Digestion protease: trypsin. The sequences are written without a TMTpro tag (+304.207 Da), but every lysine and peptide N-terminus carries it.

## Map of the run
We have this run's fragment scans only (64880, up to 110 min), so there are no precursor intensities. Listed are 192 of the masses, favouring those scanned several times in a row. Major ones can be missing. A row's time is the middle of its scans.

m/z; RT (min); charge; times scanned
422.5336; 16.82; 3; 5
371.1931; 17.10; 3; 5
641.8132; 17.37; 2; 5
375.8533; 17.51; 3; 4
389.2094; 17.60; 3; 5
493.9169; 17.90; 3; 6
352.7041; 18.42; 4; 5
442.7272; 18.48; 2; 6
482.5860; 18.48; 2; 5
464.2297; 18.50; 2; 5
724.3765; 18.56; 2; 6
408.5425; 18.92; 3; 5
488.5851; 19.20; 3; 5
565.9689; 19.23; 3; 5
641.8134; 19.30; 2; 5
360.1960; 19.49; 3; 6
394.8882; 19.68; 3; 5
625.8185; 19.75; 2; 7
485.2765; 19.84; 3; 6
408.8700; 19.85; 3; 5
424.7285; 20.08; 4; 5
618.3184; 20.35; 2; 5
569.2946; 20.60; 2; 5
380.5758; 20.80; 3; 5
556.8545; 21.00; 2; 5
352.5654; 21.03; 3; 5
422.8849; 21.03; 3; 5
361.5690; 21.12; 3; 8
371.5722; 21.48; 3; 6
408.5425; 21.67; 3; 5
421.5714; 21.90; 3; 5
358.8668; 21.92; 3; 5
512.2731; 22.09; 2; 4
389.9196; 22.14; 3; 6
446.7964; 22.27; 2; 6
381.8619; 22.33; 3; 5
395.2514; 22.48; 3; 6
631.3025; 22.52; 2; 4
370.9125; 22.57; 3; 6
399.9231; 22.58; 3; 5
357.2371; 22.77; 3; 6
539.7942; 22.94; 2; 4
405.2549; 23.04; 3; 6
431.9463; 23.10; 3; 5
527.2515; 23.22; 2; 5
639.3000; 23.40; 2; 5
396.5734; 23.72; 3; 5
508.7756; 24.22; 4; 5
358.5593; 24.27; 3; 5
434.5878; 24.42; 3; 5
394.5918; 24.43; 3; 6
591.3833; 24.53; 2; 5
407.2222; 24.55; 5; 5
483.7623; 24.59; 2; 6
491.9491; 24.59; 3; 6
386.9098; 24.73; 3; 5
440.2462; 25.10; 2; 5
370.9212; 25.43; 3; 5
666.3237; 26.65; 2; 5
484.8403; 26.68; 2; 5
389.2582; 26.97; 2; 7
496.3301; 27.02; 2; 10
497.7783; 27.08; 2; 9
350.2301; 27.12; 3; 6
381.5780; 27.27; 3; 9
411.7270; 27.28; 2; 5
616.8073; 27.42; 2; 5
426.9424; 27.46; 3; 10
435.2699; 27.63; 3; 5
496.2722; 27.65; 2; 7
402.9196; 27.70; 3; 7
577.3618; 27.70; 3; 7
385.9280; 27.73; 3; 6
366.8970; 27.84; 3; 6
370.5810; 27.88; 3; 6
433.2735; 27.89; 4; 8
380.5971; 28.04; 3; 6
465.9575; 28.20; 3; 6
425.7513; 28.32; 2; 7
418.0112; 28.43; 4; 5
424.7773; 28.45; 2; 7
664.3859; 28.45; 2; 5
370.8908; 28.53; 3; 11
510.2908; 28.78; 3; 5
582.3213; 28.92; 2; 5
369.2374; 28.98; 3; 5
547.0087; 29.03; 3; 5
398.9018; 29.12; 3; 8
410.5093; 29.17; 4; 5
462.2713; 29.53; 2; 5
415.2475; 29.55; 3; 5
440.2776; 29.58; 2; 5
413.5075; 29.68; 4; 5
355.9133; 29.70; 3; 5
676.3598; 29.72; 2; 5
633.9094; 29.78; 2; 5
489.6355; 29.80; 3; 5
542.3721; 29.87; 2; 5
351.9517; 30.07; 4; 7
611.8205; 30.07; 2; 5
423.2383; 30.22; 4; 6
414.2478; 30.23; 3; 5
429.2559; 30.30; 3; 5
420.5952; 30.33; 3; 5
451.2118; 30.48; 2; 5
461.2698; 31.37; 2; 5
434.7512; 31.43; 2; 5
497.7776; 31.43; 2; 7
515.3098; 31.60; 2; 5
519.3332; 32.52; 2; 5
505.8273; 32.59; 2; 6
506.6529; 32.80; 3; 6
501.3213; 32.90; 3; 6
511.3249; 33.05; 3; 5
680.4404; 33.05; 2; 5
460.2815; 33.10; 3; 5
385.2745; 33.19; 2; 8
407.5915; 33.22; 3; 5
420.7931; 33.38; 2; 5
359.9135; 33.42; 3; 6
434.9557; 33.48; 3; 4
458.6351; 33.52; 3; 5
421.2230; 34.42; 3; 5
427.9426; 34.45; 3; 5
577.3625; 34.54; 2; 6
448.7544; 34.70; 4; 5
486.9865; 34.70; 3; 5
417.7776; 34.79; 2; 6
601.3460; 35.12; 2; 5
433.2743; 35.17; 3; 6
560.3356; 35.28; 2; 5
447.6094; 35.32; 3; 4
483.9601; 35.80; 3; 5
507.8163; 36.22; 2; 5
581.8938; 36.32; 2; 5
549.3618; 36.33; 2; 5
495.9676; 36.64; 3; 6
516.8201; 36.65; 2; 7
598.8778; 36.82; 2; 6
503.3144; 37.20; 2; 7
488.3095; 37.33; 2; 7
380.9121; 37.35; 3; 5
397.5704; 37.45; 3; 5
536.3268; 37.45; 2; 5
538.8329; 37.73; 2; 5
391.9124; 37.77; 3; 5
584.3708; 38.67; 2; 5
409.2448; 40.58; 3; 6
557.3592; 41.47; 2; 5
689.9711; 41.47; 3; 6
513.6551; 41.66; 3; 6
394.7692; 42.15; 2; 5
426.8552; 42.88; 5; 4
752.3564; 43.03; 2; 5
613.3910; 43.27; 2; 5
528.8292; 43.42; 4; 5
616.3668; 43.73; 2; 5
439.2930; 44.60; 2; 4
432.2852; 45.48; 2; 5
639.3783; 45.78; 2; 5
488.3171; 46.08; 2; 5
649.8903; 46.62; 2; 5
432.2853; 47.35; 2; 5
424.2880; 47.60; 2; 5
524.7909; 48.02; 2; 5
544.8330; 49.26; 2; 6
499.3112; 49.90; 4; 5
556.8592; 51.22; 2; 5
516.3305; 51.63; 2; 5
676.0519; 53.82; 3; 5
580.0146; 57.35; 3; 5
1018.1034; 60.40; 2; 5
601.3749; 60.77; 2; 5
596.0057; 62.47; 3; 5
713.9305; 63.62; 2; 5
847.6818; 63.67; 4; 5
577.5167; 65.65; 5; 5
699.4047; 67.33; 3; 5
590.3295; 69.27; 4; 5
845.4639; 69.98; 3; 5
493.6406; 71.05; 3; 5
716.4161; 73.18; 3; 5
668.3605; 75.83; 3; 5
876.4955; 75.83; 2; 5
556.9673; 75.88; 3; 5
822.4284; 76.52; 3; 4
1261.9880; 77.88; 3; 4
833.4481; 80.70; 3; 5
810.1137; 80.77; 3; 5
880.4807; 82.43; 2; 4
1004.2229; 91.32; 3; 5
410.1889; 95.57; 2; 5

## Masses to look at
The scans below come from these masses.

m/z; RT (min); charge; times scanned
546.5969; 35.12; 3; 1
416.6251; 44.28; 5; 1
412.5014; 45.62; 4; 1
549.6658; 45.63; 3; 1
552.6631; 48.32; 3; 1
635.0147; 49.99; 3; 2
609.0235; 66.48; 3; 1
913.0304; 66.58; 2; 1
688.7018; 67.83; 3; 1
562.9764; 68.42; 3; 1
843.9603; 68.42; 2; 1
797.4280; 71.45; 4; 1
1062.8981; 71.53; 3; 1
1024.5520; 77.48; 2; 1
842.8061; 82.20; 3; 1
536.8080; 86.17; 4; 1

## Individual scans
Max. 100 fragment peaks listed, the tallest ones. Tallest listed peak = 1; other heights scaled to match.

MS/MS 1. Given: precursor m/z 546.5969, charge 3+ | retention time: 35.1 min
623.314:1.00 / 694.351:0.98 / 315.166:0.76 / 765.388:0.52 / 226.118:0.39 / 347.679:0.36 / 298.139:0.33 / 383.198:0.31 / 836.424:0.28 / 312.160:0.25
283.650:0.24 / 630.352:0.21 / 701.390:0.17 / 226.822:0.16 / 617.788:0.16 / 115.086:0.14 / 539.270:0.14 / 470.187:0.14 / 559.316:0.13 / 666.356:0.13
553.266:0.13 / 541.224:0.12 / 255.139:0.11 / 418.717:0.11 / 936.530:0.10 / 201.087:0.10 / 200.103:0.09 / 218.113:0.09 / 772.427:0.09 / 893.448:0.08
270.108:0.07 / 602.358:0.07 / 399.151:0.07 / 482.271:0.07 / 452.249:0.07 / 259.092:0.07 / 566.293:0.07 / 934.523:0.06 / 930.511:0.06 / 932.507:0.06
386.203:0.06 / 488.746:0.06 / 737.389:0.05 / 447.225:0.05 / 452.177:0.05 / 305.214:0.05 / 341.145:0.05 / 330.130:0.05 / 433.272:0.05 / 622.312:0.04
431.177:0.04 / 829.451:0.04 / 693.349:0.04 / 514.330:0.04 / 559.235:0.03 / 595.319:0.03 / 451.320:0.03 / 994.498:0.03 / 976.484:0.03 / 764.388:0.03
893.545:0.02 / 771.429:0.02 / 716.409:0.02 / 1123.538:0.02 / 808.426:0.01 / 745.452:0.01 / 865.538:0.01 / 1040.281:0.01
ID: M[Oxidation]GGGAAAGTEEAPQA [99%]
Assignments: y2 +QA (218.11) | y3 +P (315.17) | y4 +A (386.20) | b1 +M[Oxidation] (452.25) | b3 +GG (566.29) | b4 +G (623.31) | b5 +A (694.35) | b6 +A (765.39) | b7 +A (836.42) | b8 +G (893.45) | b9 +T (994.50) | b10 +E (1123.54) | y2-H2O (200.10) | y2-NH3 (201.09) | y3-NH3 (298.14) | b4-CH4SO (559.32) | b5-CH4SO (630.35) | b6-CH4SO (701.39) | b7-CH4SO (772.43) | b8-CH4SO (829.45) | b9-H2O (976.48) | a4 (595.32) | a5 (666.36) | a6 (737.39) | a7 (808.43) | PQ internal (226.12) | EE internal (259.09) | EEA internal (330.13) | TEEA internal (431.18) | intact tag (305.21)

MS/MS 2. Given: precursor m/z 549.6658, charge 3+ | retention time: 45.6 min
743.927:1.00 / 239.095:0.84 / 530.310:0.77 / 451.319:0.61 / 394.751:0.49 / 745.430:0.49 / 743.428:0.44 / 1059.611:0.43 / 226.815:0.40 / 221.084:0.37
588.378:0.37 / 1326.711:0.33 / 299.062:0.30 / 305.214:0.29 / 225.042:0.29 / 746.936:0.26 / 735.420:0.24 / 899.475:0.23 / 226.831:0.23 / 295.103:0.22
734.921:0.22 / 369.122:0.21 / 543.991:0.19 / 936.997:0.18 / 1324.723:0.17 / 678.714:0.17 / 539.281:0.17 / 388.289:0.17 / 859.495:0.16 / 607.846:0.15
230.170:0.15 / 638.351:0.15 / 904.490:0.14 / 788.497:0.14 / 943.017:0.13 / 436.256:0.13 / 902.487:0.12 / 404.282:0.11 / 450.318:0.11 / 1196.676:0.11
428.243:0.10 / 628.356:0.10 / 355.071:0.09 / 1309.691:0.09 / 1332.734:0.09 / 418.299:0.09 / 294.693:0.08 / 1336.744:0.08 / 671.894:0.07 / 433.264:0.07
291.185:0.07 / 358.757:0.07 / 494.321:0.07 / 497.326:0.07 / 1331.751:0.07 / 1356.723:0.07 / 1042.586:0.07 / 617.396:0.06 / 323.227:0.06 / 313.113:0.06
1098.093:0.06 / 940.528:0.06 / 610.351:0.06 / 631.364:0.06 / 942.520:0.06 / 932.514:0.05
ID: VRIDGVDHK [95%]
Assignments: y1 +K (451.32) | y2 +H (588.38) | y2(2+) (294.69) | y5 +GVD (859.50) | b1 +V (404.28) | b4 +RID (788.50) | b4(2+) (394.75) | b7 +GVD (1059.61) | b7(2+) (530.31) | b8 +H (1196.68) | b7-NH3 (1042.59) | precursor-NH3(3+) (543.99) | intact tag (305.21)

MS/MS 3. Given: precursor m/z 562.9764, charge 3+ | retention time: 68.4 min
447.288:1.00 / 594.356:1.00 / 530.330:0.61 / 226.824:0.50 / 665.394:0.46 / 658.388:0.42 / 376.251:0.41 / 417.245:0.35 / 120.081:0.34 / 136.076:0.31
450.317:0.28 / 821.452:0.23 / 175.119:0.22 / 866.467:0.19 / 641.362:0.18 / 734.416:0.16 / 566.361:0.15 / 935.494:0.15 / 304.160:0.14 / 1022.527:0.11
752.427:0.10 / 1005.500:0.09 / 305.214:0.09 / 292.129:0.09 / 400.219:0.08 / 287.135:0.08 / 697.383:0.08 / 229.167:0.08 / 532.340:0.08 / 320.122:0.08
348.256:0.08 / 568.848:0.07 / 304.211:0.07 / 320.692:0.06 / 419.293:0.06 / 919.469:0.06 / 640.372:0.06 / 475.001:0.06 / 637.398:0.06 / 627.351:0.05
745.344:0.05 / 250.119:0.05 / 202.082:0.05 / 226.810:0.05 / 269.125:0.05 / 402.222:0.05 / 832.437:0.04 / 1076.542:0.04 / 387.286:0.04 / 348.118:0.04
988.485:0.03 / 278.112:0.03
ID: AAFASNYQILER [99%]
Assignments: y1 +R (175.12) | y2 +E (304.16) | y3 +L (417.25) | y4 +I (530.33) | y5 +Q (658.39) | y6 +Y (821.45) | y7 +N (935.49) | y8 +S (1022.53) | b1 +A (376.25) | b2 +A (447.29) | b3 +F (594.36) | b4 +A (665.39) | b5 +S (752.43) | b6 +N (866.47) | y2-NH3 (287.14) | y3-NH3 (400.22) | y5-H2O (640.37) | y5-NH3 (641.36) | y5-H2O(2+) (320.69) | y6-H2O(2+) (402.22) | y8-NH3 (1005.50) | y9-NH3 (1076.54) | b5-H2O (734.42) | a1 (348.26) | a2 (419.29) | a3 (566.36) | a4 (637.40) | SN internal (202.08) | NY-CO internal (250.12) | NY internal (278.11) | YQ internal (292.13) | Imm-F (120.08) | Imm-Y (136.08) | intact tag (305.21)

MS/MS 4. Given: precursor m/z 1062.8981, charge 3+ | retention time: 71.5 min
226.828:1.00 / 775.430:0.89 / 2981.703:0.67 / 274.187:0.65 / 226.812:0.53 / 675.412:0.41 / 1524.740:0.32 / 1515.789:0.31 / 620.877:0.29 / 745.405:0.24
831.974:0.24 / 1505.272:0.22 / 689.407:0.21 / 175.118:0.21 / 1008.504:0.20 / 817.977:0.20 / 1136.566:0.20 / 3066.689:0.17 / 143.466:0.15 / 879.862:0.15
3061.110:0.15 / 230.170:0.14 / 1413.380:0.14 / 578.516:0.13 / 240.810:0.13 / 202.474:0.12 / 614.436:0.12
ID: KLENFHGDLPQYQSLGASGFDVR [90%]
Assignments: y1 +R (175.12) | y2 +V (274.19) | y10 (1008.50) | y11 +Q (1136.57) | y14 +PQY (1524.74) | b5(2+) (620.88) | b6(2+) +H (689.41) | b8(2+) +GD (775.43) | b9(2+) +L (831.97)

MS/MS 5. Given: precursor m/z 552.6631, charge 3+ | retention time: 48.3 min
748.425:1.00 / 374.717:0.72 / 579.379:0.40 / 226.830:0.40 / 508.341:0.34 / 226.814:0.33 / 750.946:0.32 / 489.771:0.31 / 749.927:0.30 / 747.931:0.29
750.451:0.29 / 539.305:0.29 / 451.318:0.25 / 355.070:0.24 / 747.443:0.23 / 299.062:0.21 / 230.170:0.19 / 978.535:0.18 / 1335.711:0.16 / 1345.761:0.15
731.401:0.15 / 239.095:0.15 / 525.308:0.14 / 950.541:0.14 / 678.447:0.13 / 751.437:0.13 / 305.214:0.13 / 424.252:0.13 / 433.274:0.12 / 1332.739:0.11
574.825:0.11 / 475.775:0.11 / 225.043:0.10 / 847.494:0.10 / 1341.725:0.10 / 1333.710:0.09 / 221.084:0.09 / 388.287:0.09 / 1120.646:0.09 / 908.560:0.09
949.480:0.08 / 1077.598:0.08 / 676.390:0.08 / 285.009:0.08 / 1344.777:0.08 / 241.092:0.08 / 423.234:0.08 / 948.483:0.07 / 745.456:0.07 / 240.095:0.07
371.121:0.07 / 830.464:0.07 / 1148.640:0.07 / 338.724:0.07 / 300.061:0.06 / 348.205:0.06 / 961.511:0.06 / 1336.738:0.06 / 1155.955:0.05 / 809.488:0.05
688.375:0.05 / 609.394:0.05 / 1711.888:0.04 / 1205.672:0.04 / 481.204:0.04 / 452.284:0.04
ID: RATDVMVAGK [99%]
Assignments: y1 +K (451.32) | y2 +G (508.34) | y3 +A (579.38) | y4 +V (678.45) | y5 +M (809.49) | y6 +V (908.56) | b4 (748.43) | b4(2+) (374.72) | b5 +V (847.49) | b5(2+) (424.25) | b6 +M (978.54) | b6(2+) (489.77) | b7 +V (1077.60) | b7(2+) (539.31) | b8 +A (1148.64) | b8(2+) (574.83) | b9 +G (1205.67) | b4-NH3 (731.40) | b5-NH3 (830.46) | b6-NH3 (961.51) | a6 (950.54) | a8 (1120.65) | intact tag (305.21)

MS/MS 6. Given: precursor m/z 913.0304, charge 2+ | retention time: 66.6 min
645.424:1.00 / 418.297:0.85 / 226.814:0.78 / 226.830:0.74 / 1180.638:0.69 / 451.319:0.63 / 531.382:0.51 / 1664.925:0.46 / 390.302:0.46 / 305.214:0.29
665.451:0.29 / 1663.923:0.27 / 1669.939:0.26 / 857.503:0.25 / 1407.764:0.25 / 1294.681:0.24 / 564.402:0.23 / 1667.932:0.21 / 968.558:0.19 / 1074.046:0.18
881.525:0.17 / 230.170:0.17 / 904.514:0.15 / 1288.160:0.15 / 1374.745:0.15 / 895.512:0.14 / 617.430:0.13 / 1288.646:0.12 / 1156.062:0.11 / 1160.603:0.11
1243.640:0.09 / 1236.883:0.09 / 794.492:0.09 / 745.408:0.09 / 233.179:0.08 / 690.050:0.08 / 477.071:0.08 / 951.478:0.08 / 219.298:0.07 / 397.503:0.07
ID: ILNPDSSETLK [99%]
Assignments: y1 +K (451.32) | y2 +L (564.40) | y3 +T (665.45) | y4 +E (794.49) | y5 +S (881.53) | y6 +S (968.56) | y8 +PD (1180.64) | y9 +N (1294.68) | y10 +L (1407.76) | b1 +I (418.30) | b2 +L (531.38) | b3 +N (645.42) | b5 +PD (857.50) | b8 +SSE (1160.60) | b10 +TL (1374.75) | b9-H2O (1243.64) | a1 (390.30) | a3 (617.43) | precursor-NH3(2+) (904.51) | intact tag (305.21)

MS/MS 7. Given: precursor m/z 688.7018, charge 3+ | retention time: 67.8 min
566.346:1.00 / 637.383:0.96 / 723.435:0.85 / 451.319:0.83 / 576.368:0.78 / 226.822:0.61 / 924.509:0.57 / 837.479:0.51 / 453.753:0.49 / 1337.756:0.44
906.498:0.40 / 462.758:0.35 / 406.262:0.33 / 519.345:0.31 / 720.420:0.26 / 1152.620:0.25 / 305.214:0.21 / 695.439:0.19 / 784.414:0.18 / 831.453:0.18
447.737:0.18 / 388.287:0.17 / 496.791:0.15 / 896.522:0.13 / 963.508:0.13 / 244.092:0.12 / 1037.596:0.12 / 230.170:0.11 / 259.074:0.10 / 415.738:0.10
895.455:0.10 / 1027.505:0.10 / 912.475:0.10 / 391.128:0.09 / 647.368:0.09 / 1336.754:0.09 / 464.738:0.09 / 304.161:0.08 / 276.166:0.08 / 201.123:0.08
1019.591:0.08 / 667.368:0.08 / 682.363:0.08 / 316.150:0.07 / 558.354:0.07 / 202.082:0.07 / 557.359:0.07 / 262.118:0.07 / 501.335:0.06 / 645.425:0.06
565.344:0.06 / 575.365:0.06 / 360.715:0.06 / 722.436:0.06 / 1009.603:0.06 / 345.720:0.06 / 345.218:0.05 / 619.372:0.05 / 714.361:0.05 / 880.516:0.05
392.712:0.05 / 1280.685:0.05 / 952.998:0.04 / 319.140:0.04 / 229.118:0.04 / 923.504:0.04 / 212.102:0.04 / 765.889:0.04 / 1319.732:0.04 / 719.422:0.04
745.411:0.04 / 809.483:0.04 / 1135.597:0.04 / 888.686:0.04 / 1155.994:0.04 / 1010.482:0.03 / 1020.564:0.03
ID: TLGFNSLDQM[Oxidation]ADK [99%]
Assignments: y1 +K (451.32) | y2 +D (566.35) | y3 +A (637.38) | y4 +M[Oxidation] (784.41) | y4(2+) (392.71) | y5 +Q (912.48) | y6 +D (1027.51) | b1 +T (406.26) | b2 +L (519.35) | b3 +G (576.37) | b4 +F (723.44) | b5 +N (837.48) | b6 +S (924.51) | b7 +L (1037.60) | b8 +D (1152.62) | b9 +Q (1280.69) | y3-H2O (619.37) | y4-CH4SO (720.42) | y4-CH4SO(2+) (360.72) | y5-NH3 (895.46) | y5-H2O(2+) (447.74) | y6-CH4SO (963.51) | y6-NH3 (1010.48) | b2-H2O (501.34) | b3-H2O (558.35) | b6-H2O (906.50) | b7-H2O (1019.59) | b7-NH3 (1020.56) | b8-NH3 (1135.60) | a4 (695.44) | a5 (809.48) | a7 (1009.60) | precursor-CH4SO(3+) (667.37) | SL internal (201.12) | NS internal (202.08) | LD internal (229.12) | DQ internal (244.09) | FN internal (262.12) | SLD internal (316.15) | GFN internal (319.14) | DQM[Oxidation] internal (391.13) | intact tag (305.21)

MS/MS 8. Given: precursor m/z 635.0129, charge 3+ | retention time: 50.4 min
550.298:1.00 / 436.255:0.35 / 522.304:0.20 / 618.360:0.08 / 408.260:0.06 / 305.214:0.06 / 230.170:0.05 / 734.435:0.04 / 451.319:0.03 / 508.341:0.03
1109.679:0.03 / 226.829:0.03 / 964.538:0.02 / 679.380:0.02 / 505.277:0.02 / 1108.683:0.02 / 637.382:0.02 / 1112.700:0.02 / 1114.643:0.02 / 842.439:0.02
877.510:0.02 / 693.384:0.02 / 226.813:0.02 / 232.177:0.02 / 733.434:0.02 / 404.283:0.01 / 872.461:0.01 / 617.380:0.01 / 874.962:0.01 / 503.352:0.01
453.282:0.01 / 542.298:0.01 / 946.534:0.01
ID: MSGVYVTSHEGK [99%]
Assignments: y1 +K (451.32) | y2 +G (508.34) | y3 +E (637.38) | b1 +M (436.26) | b4 +SGV (679.38) | b5 +Y (842.44) | b2-H2O (505.28) | a1 (408.26) | intact tag (305.21)

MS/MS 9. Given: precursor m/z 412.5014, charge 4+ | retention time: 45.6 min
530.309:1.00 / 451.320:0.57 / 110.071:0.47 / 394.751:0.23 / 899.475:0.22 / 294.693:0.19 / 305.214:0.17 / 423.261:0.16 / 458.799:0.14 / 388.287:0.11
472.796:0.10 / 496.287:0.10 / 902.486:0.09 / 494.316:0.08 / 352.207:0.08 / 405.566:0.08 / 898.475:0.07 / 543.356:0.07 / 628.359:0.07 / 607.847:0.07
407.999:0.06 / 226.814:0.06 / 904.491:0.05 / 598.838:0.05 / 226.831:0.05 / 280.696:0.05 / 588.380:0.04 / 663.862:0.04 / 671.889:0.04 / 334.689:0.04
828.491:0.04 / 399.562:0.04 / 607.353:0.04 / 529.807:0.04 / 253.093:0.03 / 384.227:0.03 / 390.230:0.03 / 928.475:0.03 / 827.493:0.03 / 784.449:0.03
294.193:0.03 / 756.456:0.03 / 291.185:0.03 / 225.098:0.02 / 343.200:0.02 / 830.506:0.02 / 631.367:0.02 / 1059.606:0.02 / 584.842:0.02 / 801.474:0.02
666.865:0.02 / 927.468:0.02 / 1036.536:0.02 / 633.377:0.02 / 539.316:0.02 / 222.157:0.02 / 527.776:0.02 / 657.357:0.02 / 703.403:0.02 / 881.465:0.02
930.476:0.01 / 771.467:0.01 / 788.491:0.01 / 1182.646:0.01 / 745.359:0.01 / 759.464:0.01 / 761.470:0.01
The same neutral mass as scan 2, in a different charge state and at about the same time. Shared peaks include scan 2's b4, b4(2+), b7, b7(2+), y1, y2 and y2(2+).
ID: VRIDGVDHK [99%]
Assignments: y1 +K (451.32) | y2 +H (588.38) | y2(2+) (294.69) | y3 +D (703.40) | y3(2+) (352.21) | b2(2+) +VR (280.70) | b4 +ID (788.49) | b4(2+) (394.75) | b5(2+) +G (423.26) | b6(2+) +V (472.80) | b7 +D (1059.61) | b7(2+) (530.31) | b8(2+) +H (598.84) | b8(3+) (399.56) | y3-H2O(2+) (343.20) | b2-NH3 (543.36) | b4-NH3 (771.47) | b5-NH3 (828.49) | precursor-H2O(4+) (408.00) | DH-CO internal (225.10) | DH internal (253.09) | Imm-H (110.07) | intact tag (305.21)

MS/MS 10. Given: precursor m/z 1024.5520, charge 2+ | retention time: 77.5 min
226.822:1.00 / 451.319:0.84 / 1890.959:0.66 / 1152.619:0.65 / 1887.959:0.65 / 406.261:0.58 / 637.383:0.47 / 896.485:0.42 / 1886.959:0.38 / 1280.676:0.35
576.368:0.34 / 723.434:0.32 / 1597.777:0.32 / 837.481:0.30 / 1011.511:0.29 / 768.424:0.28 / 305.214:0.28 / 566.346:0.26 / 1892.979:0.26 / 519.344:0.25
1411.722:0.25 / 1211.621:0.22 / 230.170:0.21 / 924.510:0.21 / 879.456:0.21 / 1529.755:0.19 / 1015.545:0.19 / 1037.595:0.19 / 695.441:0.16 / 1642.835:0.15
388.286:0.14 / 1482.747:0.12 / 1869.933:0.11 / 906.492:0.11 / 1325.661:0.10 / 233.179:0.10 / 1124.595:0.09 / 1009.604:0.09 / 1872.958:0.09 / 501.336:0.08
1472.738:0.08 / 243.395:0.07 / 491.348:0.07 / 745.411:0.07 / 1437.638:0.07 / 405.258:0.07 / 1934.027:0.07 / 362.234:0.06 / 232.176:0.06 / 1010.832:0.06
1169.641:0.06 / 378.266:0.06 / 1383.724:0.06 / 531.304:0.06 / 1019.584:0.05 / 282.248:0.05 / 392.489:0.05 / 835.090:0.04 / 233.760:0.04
Relative to scan 7, this peptide measures about 15.99 Da lighter. Recurring here: scan 7's b5, b6, b7, b8, b9, y1, y2 and y3. Shifted by that mass: scan 7's y4 to 768.42, y5 to 896.49, y6 to 1011.51.
ID: TLGFNSLDQMADK [99%]
Assignments: y1 +K (451.32) | y2 +D (566.35) | y3 +A (637.38) | y4 +M (768.42) | y5 +Q (896.49) | y6 +D (1011.51) | y7 +L (1124.60) | y8 +S (1211.62) | y9 +N (1325.66) | y10 +F (1472.74) | y11 +G (1529.76) | y12 +L (1642.84) | b1 +T (406.26) | b2 +L (519.34) | b3 +G (576.37) | b4 +F (723.43) | b5 +N (837.48) | b6 +S (924.51) | b7 +L (1037.60) | b8 +D (1152.62) | b9 +Q (1280.68) | b10 +M (1411.72) | b11 +A (1482.75) | b12 +D (1597.78) | y5-NH3 (879.46) | b2-H2O (501.34) | b6-H2O (906.49) | b7-H2O (1019.58) | a1 (378.27) | a2 (491.35) | a4 (695.44) | a7 (1009.60) | a10 (1383.72) | precursor-H2O(2+) (1015.55) | intact tag (305.21)

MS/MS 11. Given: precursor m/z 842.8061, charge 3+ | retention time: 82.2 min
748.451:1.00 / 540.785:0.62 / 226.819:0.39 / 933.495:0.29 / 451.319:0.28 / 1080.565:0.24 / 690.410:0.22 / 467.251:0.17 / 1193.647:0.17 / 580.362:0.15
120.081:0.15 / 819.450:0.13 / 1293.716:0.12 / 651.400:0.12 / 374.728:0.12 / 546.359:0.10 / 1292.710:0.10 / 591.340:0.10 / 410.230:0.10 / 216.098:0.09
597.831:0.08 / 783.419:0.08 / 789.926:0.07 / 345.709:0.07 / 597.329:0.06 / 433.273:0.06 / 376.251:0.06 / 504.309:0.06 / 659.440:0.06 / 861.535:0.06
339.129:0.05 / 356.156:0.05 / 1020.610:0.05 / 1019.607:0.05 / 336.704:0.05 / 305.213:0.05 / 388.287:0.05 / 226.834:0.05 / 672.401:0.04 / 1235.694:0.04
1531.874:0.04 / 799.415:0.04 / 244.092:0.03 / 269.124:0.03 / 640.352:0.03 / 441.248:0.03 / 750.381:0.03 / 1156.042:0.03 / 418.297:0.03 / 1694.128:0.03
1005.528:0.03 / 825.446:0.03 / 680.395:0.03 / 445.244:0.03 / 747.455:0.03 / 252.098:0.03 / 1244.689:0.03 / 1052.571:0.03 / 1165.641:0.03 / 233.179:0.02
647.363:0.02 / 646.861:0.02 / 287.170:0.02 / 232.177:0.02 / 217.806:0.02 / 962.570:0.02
ID: AQSVENFLVSQGTLPAEK [99%]
Assignments: y1 +K (451.32) | y2 +E (580.36) | y3 +A (651.40) | y4 +P (748.45) | y4(2+) (374.73) | y5 +L (861.54) | y7 +GT (1019.61) | b1 +A (376.25) | b2 +Q (504.31) | b3 +S (591.34) | b4 +V (690.41) | b5 +E (819.45) | b6 +N (933.50) | b7 +F (1080.57) | b8 +L (1193.65) | b9 +V (1292.71) | b4-H2O (672.40) | a7 (1052.57) | QS internal (216.10) | EN internal (244.09) | Imm-F (120.08) | intact tag (305.21) | y7 isotope (1020.61) | b9 isotope (1293.72)

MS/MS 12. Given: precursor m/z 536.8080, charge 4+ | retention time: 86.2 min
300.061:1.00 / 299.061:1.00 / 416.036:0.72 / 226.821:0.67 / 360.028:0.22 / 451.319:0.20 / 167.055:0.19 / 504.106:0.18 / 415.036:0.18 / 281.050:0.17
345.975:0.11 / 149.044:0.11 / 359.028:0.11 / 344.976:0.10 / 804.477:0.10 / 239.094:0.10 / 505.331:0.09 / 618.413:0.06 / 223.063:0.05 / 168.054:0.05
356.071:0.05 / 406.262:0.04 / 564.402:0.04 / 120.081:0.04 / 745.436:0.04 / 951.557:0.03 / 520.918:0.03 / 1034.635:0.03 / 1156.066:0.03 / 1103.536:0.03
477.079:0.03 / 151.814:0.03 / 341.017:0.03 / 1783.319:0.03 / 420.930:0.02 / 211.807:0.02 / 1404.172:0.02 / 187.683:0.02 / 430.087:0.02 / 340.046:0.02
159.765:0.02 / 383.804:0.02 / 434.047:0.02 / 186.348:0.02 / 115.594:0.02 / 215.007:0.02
ID: TVLEGFLAQDDSLK [90%]
Assignments: y1 +K (451.32) | y2 +L (564.40) | b1 +T (406.26) | b2 +V (505.33) | b3 +L (618.41) | b5 +EG (804.48) | Imm-F (120.08)

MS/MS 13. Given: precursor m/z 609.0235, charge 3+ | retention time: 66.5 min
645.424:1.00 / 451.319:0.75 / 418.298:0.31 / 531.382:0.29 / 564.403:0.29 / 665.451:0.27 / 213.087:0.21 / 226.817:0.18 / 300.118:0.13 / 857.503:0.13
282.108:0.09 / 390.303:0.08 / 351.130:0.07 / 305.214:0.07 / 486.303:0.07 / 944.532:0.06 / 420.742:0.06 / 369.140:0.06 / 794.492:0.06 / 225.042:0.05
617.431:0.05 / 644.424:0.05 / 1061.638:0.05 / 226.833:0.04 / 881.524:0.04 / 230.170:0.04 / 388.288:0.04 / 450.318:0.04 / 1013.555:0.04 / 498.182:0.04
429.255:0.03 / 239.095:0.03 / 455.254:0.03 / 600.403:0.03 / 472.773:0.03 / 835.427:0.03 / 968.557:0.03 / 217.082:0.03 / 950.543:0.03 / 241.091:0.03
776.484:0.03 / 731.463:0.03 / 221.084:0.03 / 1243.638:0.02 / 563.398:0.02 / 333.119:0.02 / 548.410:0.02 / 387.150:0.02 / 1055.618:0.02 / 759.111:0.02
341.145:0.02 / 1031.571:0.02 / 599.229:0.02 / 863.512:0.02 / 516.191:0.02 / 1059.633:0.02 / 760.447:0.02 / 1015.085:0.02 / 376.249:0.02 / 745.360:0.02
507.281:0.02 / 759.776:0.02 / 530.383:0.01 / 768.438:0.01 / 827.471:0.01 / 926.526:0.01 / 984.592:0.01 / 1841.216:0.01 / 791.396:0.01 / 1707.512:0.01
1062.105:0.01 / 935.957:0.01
The same neutral mass as scan 6, at another charge and at about the same time. Recurring here: that scan's b3, b5, y1, y2, y3, y4, y5 and y6.
ID: ILNPDSSETLK [99%]
Assignments: y1 +K (451.32) | y2 +L (564.40) | y3 +T (665.45) | y4 +E (794.49) | y5 +S (881.52) | y6 +S (968.56) | b1 +I (418.30) | b2 +L (531.38) | b3 +N (645.42) | b5 +PD (857.50) | b6 +S (944.53) | b7 +S (1031.57) | y4-H2O (776.48) | y5-H2O (863.51) | y6-H2O (950.54) | b6-H2O (926.53) | b7-H2O (1013.56) | b9-H2O (1243.64) | a1 (390.30) | a3 (617.43) | PD internal (213.09) | SE internal (217.08) | PDS-H2O internal (282.11) | PDS internal (300.12) | PDSS internal (387.15) | PDSSE internal (516.19) | intact tag (305.21)

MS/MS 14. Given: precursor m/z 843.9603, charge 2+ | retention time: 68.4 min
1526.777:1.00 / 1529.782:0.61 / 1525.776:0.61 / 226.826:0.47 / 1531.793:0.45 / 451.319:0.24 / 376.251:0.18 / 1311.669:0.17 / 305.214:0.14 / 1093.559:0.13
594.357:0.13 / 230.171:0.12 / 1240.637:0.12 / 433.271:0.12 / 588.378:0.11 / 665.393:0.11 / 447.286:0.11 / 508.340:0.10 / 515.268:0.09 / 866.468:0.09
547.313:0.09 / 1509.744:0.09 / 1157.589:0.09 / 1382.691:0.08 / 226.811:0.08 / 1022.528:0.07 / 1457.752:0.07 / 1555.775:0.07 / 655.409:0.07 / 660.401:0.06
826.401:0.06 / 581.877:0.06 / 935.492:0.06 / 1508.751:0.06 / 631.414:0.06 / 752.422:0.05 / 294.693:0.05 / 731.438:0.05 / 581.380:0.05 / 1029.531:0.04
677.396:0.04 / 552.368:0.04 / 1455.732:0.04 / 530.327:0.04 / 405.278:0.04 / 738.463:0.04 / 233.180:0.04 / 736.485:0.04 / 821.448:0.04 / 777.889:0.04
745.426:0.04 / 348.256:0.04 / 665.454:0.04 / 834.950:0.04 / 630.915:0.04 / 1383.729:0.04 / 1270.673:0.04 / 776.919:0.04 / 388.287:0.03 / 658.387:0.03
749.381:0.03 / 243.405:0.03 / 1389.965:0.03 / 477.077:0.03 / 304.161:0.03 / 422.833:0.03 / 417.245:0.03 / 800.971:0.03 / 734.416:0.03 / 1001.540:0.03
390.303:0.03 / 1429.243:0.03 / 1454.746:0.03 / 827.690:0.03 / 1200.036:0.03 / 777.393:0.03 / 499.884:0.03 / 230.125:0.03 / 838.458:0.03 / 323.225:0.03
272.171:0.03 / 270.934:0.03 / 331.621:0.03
Same neutral mass as scan 3, at another charge and at about the same time. Recurring here: scan 3's b6, y2, y3, y4, y5, y6, y7 and y8.
ID: AAFASNYQILER [99%]
Assignments: y2 +ER (304.16) | y3 +L (417.25) | y4 +I (530.33) | y5 +Q (658.39) | y6 +Y (821.45) | y7 +N (935.49) | y8 +S (1022.53) | y9 +A (1093.56) | y10 +F (1240.64) | y11 +A (1311.67) | b1 +A (376.25) | b2 +A (447.29) | b3 +F (594.36) | b4 +A (665.39) | b5 +S (752.42) | b6 +N (866.47) | b7 +Y (1029.53) | b8 +Q (1157.59) | b9 +I (1270.67) | b5-H2O (734.42) | a1 (348.26) | a7 (1001.54) | precursor-H2O(2+) (834.95) | intact tag (305.21)

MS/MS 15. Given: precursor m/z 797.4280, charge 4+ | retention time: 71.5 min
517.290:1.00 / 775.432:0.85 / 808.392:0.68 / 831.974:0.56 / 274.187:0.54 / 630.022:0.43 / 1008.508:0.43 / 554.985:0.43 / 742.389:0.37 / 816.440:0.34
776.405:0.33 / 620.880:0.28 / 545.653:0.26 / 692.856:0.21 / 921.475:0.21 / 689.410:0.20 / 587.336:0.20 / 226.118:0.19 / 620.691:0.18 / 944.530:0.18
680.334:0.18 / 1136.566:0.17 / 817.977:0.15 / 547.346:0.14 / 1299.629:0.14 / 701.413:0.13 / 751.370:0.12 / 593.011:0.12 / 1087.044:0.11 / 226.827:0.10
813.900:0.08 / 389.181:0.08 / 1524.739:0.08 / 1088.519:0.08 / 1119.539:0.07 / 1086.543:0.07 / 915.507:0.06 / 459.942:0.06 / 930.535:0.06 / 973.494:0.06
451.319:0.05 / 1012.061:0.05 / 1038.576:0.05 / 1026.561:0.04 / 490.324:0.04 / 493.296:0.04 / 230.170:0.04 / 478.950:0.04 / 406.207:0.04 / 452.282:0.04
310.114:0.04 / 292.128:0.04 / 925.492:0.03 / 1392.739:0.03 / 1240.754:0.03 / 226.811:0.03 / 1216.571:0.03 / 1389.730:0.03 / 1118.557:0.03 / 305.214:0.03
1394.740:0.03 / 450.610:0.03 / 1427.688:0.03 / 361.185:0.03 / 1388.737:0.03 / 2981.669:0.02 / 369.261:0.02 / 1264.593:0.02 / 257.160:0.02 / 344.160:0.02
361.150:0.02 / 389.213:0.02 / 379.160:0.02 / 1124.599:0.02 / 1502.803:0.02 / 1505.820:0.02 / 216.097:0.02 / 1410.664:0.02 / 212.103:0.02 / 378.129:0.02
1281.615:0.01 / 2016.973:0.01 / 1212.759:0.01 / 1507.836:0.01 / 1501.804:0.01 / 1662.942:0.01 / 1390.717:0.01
The same neutral mass as scan 4, in a different charge state and at about the same time. Recurring here: that scan's b5(2+), b6(2+), b8(2+), b9(2+), y2, y10, y11 and y14.
ID: KLENFHGDLPQYQSLGASGFDVR [99%]
Assignments: y2 +VR (274.19) | y3 +D (389.21) | y6 +SGF (680.33) | y7 +A (751.37) | y8 +G (808.39) | y9 +L (921.48) | y10 +S (1008.51) | y11 +Q (1136.57) | y12 +Y (1299.63) | y13 +Q (1427.69) | y14 +P (1524.74) | b1(2+) +K (369.26) | b3(2+) +LE (490.32) | b4(2+) +N (547.35) | b5 +F (1240.75) | b5(2+) (620.88) | b6(2+) +H (689.41) | b6(3+) (459.94) | b7(3+) +G (478.95) | b8(2+) +D (775.43) | b8(3+) (517.29) | b9 +L (1662.94) | b9(2+) (831.97) | b9(3+) (554.99) | b10(3+) +P (587.34) | b11(2+) +Q (944.53) | b11(3+) (630.02) | y2-NH3 (257.16) | y11-H2O (1118.56) | y11-NH3 (1119.54) | y12-H2O (1281.62) | y13-NH3 (1410.66) | y22-H2O(2+) (1216.57) | b14-H2O(2+) (1124.60) | a5 (1212.76) | QS internal (216.10) | PQ internal (226.12) | QY internal (292.13) | HGD internal (310.11) | YQS-H2O internal (361.15) | YQS internal (379.16) | PQY internal (389.18) | intact tag (305.21)

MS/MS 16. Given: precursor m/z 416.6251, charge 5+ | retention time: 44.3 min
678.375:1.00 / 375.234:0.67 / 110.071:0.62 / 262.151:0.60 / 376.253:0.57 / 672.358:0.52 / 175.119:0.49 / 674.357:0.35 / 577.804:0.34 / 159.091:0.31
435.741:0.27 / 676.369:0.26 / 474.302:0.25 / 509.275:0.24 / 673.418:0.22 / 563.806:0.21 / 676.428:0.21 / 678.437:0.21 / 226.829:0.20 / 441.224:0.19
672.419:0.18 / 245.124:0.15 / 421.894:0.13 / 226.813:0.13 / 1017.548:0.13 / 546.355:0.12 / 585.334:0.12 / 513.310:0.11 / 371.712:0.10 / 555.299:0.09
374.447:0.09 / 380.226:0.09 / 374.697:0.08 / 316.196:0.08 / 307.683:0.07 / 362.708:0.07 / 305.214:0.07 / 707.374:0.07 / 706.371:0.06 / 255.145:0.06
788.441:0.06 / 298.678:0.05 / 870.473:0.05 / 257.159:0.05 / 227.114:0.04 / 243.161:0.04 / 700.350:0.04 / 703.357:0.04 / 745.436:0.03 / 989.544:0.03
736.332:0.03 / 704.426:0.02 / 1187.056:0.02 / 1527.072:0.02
ID: AHTQQFHHWQVLSR [99%]
Assignments: y1 +R (175.12) | y2 +S (262.15) | y3 +L (375.23) | y4 +V (474.30) | y6 +WQ (788.44) | b1 +A (376.25) | b2 +H (513.31) | b2(2+) (257.16) | b3(2+) +T (307.68) | b4(2+) +Q (371.71) | b5 +Q (870.47) | b5(2+) (435.74) | b6 +F (1017.55) | b6(2+) (509.28) | b7(2+) +H (577.80) | y2-NH3 (245.12) | y5-NH3 (585.33) | b3-H2O(2+) (298.68) | b4-H2O(2+) (362.71) | a6 (989.54) | Imm-H (110.07) | Imm-W (159.09) | intact tag (305.21)

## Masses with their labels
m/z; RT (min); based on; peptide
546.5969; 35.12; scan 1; M[Oxidation]GGGAAAGTEEAPQA
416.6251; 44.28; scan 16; AHTQQFHHWQVLSR
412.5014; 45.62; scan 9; VRIDGVDHK
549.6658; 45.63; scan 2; VRIDGVDHK
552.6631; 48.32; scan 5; RATDVMVAGK
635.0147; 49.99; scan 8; MSGVYVTSHEGK
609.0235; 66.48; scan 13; ILNPDSSETLK
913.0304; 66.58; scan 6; ILNPDSSETLK
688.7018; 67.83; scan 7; TLGFNSLDQM[Oxidation]ADK
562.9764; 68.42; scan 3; AAFASNYQILER
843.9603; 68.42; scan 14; AAFASNYQILER
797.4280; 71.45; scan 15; KLENFHGDLPQYQSLGASGFDVR
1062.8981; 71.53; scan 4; KLENFHGDLPQYQSLGASGFDVR
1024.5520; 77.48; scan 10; TLGFNSLDQMADK
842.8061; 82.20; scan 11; AQSVENFLVSQGTLPAEK
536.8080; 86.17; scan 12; TVLEGFLAQDDSLK